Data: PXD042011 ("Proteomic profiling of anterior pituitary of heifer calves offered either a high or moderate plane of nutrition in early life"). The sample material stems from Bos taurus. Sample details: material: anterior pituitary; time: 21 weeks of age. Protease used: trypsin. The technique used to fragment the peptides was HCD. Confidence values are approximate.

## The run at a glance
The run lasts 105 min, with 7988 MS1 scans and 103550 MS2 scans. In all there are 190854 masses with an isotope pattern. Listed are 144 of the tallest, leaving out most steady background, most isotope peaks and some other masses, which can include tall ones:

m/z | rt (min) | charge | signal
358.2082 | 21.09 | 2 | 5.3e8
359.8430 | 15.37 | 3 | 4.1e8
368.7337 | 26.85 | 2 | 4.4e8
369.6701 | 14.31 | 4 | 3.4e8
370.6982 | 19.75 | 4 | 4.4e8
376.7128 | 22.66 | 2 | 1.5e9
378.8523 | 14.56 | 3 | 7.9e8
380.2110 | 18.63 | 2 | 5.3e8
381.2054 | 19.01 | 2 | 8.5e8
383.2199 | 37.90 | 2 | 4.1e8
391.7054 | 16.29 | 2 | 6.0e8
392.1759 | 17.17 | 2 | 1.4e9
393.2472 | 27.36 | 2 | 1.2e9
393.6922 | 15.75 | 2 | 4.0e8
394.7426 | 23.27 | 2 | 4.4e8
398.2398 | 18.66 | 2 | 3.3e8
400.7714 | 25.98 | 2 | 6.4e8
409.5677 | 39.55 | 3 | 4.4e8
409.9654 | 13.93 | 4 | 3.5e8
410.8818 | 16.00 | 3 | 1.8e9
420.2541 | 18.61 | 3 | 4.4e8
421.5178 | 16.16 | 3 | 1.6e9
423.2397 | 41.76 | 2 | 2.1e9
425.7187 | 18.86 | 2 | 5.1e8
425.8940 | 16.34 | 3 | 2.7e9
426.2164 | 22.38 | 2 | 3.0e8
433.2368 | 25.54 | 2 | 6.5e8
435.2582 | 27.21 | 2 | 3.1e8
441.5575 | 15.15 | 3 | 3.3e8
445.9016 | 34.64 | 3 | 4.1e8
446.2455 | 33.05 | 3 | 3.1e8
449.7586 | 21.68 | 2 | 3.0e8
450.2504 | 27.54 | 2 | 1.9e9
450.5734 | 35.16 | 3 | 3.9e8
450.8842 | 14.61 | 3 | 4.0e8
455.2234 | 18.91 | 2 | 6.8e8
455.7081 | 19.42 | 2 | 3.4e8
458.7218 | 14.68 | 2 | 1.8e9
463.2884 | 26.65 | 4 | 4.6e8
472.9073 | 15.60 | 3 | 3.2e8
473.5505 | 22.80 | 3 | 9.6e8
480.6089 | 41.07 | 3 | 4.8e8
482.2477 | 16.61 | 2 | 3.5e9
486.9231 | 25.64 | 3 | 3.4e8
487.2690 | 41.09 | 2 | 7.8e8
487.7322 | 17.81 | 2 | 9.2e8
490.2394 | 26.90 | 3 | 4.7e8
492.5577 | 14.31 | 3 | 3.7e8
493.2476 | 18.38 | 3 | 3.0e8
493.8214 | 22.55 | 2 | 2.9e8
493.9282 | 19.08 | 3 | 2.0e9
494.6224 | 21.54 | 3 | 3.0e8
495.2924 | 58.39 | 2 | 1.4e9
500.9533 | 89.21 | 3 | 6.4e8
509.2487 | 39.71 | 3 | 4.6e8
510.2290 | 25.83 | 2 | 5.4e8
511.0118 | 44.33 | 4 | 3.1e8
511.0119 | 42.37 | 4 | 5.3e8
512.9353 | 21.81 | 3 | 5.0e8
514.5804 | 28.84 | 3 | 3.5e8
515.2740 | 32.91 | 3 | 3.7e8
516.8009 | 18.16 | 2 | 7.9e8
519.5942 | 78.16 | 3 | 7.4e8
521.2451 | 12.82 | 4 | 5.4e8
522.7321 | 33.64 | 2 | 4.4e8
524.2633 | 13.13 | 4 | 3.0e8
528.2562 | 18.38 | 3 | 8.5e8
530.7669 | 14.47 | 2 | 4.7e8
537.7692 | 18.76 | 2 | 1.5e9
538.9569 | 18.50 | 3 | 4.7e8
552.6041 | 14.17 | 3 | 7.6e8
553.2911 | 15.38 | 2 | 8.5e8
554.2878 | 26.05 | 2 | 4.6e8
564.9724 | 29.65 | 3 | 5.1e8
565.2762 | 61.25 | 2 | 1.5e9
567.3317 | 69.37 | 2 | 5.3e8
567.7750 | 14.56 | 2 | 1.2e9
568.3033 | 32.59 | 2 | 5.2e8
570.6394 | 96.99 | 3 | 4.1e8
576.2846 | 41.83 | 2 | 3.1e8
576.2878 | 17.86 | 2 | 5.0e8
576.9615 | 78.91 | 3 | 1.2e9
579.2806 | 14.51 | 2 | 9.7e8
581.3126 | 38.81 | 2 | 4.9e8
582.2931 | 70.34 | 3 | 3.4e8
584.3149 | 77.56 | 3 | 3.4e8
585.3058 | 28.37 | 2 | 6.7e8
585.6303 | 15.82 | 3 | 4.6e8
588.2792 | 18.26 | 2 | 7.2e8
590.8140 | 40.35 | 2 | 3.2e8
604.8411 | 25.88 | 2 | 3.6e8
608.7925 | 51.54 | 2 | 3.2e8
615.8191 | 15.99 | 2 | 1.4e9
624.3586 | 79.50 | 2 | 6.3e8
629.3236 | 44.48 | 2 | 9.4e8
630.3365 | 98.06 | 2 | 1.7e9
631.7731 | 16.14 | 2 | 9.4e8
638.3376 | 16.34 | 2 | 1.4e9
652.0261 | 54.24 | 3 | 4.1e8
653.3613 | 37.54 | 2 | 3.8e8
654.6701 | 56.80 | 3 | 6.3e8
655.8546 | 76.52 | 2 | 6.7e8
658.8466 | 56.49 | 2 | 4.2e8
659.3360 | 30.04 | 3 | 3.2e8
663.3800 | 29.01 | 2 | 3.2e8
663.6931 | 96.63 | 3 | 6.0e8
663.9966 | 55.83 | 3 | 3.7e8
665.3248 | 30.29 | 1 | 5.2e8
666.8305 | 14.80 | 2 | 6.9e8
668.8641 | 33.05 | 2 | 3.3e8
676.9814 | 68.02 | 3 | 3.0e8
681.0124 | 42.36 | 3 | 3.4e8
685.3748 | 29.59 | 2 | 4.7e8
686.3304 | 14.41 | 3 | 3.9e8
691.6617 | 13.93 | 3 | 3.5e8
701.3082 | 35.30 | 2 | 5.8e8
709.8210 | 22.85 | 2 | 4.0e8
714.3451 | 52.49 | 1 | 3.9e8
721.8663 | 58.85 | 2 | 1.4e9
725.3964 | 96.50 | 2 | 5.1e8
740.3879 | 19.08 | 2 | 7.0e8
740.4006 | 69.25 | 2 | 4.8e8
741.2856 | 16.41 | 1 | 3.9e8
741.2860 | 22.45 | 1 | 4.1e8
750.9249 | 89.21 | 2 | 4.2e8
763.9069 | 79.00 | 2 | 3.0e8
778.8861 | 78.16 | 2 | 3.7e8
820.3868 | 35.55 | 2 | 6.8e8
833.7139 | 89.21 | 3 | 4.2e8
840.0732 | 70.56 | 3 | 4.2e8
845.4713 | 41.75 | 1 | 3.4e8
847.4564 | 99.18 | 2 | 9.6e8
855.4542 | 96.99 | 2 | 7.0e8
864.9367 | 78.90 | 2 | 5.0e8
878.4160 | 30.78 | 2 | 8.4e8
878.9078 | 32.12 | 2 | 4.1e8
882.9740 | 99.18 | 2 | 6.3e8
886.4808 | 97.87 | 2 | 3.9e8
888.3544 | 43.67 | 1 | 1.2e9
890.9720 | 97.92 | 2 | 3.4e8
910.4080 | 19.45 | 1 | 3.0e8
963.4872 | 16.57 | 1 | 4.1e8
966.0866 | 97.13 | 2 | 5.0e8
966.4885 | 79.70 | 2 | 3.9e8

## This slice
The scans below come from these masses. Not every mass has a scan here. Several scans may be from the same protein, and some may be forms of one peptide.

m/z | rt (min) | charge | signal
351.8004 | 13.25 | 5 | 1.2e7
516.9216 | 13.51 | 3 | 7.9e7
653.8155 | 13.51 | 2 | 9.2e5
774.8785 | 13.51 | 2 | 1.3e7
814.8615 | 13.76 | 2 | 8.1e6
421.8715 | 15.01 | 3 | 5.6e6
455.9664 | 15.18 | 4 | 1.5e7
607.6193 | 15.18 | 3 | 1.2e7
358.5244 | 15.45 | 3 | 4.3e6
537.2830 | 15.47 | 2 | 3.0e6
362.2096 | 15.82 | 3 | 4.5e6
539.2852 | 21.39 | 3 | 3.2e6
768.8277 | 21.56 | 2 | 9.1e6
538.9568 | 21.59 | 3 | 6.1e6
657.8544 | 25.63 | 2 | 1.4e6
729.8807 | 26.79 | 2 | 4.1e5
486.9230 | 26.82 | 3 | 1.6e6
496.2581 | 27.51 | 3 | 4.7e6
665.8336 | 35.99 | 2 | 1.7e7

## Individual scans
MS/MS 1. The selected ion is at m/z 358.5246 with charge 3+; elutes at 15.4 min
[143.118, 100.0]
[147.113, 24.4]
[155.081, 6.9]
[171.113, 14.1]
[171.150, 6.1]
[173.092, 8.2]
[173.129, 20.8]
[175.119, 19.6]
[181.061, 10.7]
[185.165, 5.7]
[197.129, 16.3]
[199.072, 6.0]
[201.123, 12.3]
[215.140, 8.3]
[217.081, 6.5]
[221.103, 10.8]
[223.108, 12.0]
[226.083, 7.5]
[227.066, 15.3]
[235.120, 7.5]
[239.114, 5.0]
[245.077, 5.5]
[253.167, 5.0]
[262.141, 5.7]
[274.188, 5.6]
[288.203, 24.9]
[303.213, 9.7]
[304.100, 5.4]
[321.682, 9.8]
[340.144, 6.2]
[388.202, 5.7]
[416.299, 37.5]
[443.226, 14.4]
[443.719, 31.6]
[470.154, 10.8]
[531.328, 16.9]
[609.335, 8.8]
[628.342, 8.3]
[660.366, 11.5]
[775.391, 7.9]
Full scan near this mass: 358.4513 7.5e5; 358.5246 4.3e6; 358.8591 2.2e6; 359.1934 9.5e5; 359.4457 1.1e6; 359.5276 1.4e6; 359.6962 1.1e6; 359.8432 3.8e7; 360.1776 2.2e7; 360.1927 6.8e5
Peptide call: GLQDEDLRK 0.99
Source protein: Secretogranin-2 (SCG2, P20616)
Assignments: y1 (147.113) | y2 (303.213) | y3 (416.299) | y4 (531.328) | y5 (660.366) | y6 (775.391) | y6^2 (388.202) | b2 (171.113) | y5-18^2 (321.682) | y7-18^2 (443.226) | y7-17^2 (443.719) | a2 (143.118) | int. DE-28 (217.081) | int. DE-18 (227.066) | int. DE (245.077)

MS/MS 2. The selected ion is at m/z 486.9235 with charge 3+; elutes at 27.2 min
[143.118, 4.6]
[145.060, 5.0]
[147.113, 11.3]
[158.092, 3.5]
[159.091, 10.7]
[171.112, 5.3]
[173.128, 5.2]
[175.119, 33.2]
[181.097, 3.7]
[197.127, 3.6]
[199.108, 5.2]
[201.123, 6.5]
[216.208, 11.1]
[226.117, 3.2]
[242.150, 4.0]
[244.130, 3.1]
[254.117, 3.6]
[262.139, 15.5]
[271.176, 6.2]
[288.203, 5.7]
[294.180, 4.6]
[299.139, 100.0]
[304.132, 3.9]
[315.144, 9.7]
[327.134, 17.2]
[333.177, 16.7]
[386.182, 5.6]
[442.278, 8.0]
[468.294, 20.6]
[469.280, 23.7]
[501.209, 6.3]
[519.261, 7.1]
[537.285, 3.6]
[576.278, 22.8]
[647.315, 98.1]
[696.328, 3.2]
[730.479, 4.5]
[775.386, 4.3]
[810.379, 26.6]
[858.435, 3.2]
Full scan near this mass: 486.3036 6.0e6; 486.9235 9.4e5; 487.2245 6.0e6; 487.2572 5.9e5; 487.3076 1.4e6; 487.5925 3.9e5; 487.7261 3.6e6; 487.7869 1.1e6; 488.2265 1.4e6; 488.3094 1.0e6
Peptide call: SGQLGLQDEDLRK 0.90
Source protein: Secretogranin-2 (SCG2, P20616)
Assignments: y1 (147.113) | y6 (775.386) | y9^2 (537.285) | b2 (145.060)
Likely interfering peptide: YYAGWADK [z=2] - y2 (262.139) | b2 (327.134) | y3 (333.177) | y5 (576.278) | y6 (647.315) | y7 (810.379)

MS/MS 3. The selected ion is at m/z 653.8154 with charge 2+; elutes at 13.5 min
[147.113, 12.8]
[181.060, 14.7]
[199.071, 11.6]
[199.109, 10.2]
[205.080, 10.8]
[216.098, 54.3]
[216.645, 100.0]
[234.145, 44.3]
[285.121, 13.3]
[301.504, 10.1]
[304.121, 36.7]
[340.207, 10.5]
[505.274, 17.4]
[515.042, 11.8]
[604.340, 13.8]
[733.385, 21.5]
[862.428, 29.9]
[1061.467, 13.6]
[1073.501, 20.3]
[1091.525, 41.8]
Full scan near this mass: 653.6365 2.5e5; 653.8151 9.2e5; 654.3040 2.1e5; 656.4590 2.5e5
Peptide call: SQTQEEVRDSK 0.99
Source protein: Secretogranin-2 (SCG2, P20616)
Assignments: y1 (147.113) | y2 (234.145) | y4 (505.274) | y5 (604.340) | y6 (733.385) | y7 (862.428) | y9 (1091.525) | b2 (216.098) | b2-17 (199.071)

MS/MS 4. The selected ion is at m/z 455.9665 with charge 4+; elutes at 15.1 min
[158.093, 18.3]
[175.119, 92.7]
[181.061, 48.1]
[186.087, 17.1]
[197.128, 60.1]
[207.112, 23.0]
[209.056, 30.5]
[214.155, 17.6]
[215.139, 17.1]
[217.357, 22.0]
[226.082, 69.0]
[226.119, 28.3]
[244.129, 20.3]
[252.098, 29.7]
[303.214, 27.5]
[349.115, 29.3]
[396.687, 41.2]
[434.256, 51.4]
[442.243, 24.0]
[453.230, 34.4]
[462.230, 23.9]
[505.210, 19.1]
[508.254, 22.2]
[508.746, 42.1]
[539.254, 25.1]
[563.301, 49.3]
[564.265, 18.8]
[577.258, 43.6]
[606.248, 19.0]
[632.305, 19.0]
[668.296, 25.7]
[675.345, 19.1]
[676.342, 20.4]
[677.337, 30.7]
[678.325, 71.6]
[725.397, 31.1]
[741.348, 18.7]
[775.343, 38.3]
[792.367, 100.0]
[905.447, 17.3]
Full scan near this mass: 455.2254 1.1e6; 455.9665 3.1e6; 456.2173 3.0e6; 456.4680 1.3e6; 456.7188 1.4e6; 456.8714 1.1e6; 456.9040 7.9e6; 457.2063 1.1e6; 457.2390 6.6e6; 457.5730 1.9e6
Peptide call: ENADKTEQINDEMKR 0.99
Source protein: Secretogranin-2 (SCG2, P20616)
Assignments: y1 (175.119) | y2 (303.214) | y3 (434.256) | y4 (563.301) | y5 (678.325) | y6 (792.367) | y6^2 (396.687) | y7 (905.447) | y7^2 (453.230) | y10^2 (632.305) | y1-17 (158.093) | y6-17 (775.343) | y8-18^2 (508.254) | y8-17^2 (508.746) | b2-18 (226.082) | int. NA (186.087) | int. DK (244.129)

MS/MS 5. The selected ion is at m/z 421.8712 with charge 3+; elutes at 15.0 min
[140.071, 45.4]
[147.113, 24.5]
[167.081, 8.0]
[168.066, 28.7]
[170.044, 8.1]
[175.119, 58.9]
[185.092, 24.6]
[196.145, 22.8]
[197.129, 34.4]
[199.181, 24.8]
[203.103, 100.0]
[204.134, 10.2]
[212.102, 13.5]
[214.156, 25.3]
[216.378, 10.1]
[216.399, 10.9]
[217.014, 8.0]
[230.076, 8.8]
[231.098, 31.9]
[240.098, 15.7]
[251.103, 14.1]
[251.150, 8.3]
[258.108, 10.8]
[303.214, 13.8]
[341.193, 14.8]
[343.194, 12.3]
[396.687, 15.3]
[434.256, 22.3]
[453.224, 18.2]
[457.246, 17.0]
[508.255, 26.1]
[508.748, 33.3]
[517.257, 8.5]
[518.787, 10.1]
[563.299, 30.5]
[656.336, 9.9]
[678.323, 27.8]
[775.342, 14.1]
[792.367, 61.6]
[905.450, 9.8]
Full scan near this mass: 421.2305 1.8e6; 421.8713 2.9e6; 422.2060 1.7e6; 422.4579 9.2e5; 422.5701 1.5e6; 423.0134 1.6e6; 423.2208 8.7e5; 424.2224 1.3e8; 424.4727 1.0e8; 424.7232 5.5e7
Relative to scan 4, this peptide measures about 557.25 Da lighter. Shared peaks include scan 4's y2, y3, y4, y5, y6, y6^2, y7 and y7^2.
Peptide call: TEQINDEMKR 0.99
Source protein: Secretogranin-2 (SCG2, P20616)
Assignments: y1 (175.119) | y2 (303.214) | y3 (434.256) | y4 (563.299) | y5 (678.323) | y6 (792.367) | y6^2 (396.687) | y7 (905.450) | y7^2 (453.224) | y8^2 (517.257) | b2 (231.098) | y6-17 (775.342) | y8-18^2 (508.255) | y8-17^2 (508.748) | a2 (203.103) | int. ND (230.076) | int. EQ-18 (240.098) | int. EQ (258.108)

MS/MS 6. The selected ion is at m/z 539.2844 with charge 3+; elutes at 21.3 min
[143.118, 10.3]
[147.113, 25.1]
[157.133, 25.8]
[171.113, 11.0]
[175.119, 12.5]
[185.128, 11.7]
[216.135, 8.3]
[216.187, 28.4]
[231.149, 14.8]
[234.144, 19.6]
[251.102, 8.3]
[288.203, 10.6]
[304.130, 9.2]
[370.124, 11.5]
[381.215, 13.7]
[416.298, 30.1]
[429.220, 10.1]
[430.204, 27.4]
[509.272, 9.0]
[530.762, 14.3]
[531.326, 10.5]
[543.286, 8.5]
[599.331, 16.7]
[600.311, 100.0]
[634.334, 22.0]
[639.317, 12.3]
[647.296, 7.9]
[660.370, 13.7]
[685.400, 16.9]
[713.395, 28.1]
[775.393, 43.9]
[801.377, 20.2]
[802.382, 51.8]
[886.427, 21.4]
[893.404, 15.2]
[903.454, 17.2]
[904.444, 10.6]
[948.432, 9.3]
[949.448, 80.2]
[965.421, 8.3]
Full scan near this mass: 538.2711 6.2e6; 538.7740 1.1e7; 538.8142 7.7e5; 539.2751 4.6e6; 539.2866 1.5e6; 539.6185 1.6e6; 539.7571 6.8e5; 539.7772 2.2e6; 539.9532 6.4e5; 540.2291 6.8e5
Against scan 1, the neutral mass is about 542.28 Da heavier. The peaks in common include scan 1's y1, y3, y4, y5 and y6. Moved by the same mass: that scan's b2 to 713.395 (b7 here).
Peptide call: RSGQ[Deamidated]LGLQDEDLRK 0.95
Source protein: Secretogranin-2 (SCG2, P20616)
Assignments: y1 (147.113) | y3 (416.298) | y4 (531.326) | y5 (660.370) | y6 (775.393) | y7 (903.454) | b4 (430.204) | b5 (543.286) | b6 (600.311) | b7 (713.395) | y7-17 (886.427) | a7 (685.400)

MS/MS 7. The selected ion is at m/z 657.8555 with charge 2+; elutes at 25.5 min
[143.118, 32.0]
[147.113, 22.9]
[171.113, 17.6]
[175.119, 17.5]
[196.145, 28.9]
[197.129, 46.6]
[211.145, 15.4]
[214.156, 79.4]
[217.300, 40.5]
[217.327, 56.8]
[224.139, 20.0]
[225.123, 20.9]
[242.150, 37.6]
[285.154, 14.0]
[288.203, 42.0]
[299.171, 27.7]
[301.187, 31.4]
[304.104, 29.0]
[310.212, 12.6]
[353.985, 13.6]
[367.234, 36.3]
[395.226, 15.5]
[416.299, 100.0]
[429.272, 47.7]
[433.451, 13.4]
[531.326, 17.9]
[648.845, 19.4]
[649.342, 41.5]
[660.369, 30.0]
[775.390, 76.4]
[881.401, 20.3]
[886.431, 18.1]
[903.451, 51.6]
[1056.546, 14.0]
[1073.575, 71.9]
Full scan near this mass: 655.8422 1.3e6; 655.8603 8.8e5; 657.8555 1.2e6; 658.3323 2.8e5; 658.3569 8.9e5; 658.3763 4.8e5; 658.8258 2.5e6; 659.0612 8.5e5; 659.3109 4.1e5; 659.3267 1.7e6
Relative to scan 1, this peptide measures about 241.14 Da heavier. Recurring here: that scan's y1, y3, y4, y5 and y6.
Peptide call: QLGLQDEDLRK 0.99
Source protein: Secretogranin-2 (SCG2, P20616)
Assignments: y1 (147.113) | y3 (416.299) | y4 (531.326) | y5 (660.369) | y6 (775.390) | y7 (903.451) | b2 (242.150) | b3 (299.171) | y7-17 (886.431) | b2-18 (224.139) | b2-17 (225.123) | b4-17 (395.226) | b8-18 (881.401) | a2 (214.156) | precursor-18^2 (648.845) | precursor-17^2 (649.342) | int. LG-28 (143.118) | int. LG (171.113)

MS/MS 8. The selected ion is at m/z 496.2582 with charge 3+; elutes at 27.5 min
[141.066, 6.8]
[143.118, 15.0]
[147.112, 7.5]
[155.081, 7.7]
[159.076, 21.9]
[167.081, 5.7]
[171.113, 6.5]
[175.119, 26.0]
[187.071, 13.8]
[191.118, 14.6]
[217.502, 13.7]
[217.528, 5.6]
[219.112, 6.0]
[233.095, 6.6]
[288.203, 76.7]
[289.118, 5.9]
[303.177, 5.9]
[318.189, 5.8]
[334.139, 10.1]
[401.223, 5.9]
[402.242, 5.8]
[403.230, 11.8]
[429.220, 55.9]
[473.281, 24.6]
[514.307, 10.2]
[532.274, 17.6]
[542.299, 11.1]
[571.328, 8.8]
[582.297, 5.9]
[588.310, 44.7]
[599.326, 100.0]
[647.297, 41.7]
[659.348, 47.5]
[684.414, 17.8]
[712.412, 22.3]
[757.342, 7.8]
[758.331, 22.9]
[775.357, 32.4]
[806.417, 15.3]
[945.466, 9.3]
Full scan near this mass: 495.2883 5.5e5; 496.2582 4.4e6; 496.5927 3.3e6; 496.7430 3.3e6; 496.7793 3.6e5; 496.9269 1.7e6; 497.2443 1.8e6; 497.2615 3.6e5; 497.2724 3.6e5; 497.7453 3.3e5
Peptide call: RSGQLGLQDEDLR 0.99
Source protein: Secretogranin-2 (SCG2, P20616)
Assignments: y1 (175.119) | y2 (288.203) | y3 (403.230) | y4 (532.274) | y5 (647.297) | y6 (775.357) | y8 (945.466) | b4 (429.220) | b5 (542.299) | b6 (599.326) | b7 (712.412) | y6-18 (757.342) | y6-17 (758.331) | b6-17 (582.297) | a4 (401.223) | a5 (514.307) | a6 (571.328) | a7 (684.414) | int. LG-28 (143.118) | int. LG (171.113)
Likely interfering peptide: DAFADAVQR [z=2] - b2 (187.071) | y2 (303.177) | b3 (334.139) | y3 (402.242) | y4 (473.281) | y5 (588.310) | y6 (659.348) | y7 (806.417)

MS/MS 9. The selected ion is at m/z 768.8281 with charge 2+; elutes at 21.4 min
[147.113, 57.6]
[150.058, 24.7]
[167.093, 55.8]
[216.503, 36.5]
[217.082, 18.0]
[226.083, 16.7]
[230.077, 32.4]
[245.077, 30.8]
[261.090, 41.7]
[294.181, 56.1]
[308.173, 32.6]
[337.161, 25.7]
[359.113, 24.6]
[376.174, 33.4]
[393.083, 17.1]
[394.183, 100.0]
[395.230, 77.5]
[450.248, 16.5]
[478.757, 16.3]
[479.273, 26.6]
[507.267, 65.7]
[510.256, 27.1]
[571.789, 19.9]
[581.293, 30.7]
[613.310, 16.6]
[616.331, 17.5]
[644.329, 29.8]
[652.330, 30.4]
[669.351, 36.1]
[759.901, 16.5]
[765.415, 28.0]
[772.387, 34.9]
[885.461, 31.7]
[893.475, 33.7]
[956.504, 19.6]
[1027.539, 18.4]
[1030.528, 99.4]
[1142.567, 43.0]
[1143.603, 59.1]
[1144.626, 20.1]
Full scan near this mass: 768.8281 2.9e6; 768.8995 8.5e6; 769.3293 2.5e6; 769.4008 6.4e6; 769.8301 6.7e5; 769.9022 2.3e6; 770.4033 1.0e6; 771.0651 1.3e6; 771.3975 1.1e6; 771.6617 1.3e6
Peptide call: ENADKTEQINDEM 0.60
Source protein: Secretogranin-2 (SCG2, P20616), if the peptide is right
Assignments: y1 (150.058) | y2-18 (261.090) | b2-18 (226.083)

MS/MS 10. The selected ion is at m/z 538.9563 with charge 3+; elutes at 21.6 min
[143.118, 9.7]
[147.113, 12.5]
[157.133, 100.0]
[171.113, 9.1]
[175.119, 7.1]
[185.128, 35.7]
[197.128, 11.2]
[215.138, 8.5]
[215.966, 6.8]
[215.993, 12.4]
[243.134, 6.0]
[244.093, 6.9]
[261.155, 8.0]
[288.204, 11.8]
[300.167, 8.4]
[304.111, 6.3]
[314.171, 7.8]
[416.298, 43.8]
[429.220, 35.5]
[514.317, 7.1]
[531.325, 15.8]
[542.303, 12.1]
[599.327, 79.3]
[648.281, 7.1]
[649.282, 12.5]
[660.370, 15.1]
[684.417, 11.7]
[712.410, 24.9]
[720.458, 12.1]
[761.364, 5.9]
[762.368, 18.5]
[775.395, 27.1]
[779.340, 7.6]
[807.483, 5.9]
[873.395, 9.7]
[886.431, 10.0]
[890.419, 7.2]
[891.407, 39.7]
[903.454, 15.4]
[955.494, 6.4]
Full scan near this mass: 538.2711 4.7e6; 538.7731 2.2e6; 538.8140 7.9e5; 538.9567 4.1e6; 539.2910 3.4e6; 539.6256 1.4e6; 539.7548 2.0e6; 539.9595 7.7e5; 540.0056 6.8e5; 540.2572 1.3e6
Against scan 6, this peptide measures about 0.98 Da lighter. The peaks in common include scan 6's y1, y3, y4, y5, y6 and y7. Moved by the same mass: scan 6's b4 to 429.220, b5 to 542.303, b6 to 599.327, b7 to 712.410.
Peptide call: RSGQLGLQDEDLRK 0.99
Source protein: Secretogranin-2 (SCG2, P20616)
Assignments: y1 (147.113) | y3 (416.298) | y4 (531.325) | y5 (660.370) | y6 (775.395) | y7 (903.454) | b4 (429.220) | b5 (542.303) | b6 (599.327) | b6^2 (300.167) | b7 (712.410) | b9 (955.494) | y7-17 (886.431) | a7 (684.417) | int. LG-28 (143.118) | int. LG (171.113) | int. QD (244.093)

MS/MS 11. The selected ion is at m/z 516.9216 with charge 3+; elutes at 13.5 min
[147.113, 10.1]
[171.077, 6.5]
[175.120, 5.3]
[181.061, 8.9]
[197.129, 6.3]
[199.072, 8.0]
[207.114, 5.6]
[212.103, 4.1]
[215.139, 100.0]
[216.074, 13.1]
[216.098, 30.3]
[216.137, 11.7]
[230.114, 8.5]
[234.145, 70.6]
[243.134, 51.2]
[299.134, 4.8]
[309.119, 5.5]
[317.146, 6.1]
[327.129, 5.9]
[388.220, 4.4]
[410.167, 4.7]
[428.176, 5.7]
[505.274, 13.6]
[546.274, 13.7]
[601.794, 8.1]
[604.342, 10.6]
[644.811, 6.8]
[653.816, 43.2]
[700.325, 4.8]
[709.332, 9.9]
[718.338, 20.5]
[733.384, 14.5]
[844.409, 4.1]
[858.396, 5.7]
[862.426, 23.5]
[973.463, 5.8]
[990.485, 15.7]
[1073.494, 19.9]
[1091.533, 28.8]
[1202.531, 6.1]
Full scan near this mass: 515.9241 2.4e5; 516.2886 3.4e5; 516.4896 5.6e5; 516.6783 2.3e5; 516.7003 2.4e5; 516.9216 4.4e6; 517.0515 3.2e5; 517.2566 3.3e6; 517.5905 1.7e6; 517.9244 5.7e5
Relative to scan 3, the neutral mass is about 242.13 Da heavier. The two peak together, so the shorter may have broken off the longer in the ion source. Shared peaks include that scan's y1, y2, y4, y5, y6, y7 and y9.
Peptide call: IESQTQEEVRDSK 0.99
Source protein: Secretogranin-2 (SCG2, P20616)
Assignments: y1 (147.113) | y2 (234.145) | y4 (505.274) | y5 (604.342) | y6 (733.384) | y7 (862.426) | y8 (990.485) | y9 (1091.533) | y9^2 (546.274) | y11^2 (653.816) | y12^2 (718.338) | b2 (243.134) | y2-18 (216.137) | y7-18 (844.409) | y8-17 (973.463) | y11-18^2 (644.811) | y12-18^2 (709.332) | a2 (215.139) | int. QT-18 (212.103) | int. SQ (216.098) | int. QT (230.114) | int. SQT-18 (299.134) | int. SQT (317.146)

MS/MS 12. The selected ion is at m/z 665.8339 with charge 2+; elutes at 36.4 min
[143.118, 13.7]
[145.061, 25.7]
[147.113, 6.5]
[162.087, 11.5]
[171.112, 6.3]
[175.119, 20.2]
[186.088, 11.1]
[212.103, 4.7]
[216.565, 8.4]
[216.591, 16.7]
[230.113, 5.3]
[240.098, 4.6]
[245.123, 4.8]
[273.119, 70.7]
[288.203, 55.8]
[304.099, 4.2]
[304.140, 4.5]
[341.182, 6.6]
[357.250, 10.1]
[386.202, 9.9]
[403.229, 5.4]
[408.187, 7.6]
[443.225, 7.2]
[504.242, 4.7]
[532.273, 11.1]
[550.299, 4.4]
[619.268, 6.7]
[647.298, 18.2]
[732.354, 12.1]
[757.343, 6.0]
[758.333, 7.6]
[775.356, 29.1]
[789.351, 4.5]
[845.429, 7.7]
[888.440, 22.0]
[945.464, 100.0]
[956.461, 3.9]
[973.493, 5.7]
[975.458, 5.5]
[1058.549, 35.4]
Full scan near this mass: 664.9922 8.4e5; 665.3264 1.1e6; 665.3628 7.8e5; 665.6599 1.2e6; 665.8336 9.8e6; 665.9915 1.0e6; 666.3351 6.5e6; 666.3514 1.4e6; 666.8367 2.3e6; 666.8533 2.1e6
Relative to scan 8, the neutral mass is about 156.10 Da lighter. The peaks in common include that scan's y1, y2, y3, y4, y5, y6 and y8. Shifted by that mass: that scan's b4 to 273.119 (b3 here), b5 to 386.202 (b4 here), b6 to 443.225 (b5 here).
Peptide call: SGQLGLQDEDLR 0.99
Source protein: Secretogranin-2 (SCG2, P20616)
Assignments: y1 (175.119) | y2 (288.203) | y3 (403.229) | y4 (532.273) | y5 (647.298) | y6 (775.356) | y7 (888.440) | y8 (945.464) | y9 (1058.549) | b2 (145.061) | b3 (273.119) | b4 (386.202) | b5 (443.225) | y6-18 (757.343) | y6-17 (758.333) | a3 (245.123) | int. LG-28 (143.118) | int. LG (171.112) | int. GQ (186.088)

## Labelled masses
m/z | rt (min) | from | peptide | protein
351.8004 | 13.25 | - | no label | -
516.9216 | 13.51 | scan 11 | IESQTQEEVRDSK | SCG2
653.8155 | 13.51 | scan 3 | SQTQEEVRDSK | SCG2
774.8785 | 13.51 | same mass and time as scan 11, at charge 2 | IESQTQEEVRDSK | SCG2
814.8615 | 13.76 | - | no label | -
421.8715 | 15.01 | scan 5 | TEQINDEMKR | SCG2
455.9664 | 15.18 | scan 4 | ENADKTEQINDEMKR | SCG2
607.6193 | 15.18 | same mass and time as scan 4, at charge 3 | ENADKTEQINDEMKR | SCG2
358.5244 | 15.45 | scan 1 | GLQDEDLRK | SCG2
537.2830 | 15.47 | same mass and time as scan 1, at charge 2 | GLQDEDLRK | SCG2
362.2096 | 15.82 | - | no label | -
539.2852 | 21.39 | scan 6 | RSGQ[Deamidated]LGLQDEDLRK | SCG2
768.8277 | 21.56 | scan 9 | ENADKTEQINDEM (uncertain) | SCG2, if the peptide is right
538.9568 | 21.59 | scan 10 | RSGQLGLQDEDLRK | SCG2
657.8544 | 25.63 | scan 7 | QLGLQDEDLRK | SCG2
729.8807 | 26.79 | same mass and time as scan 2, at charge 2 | SGQLGLQDEDLRK | SCG2
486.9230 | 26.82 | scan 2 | SGQLGLQDEDLRK | SCG2
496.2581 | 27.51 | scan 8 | RSGQLGLQDEDLR | SCG2
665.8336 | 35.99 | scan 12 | SGQLGLQDEDLR | SCG2

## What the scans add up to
- Scans 1, 2, 3, 4, 5, 6, 7, 8, 10, 11 and 12: 10 peptides of Secretogranin-2 (SCG2, P20616). These scans cover residues 256-296 of its 613 residues. Scan 9 may belong here too.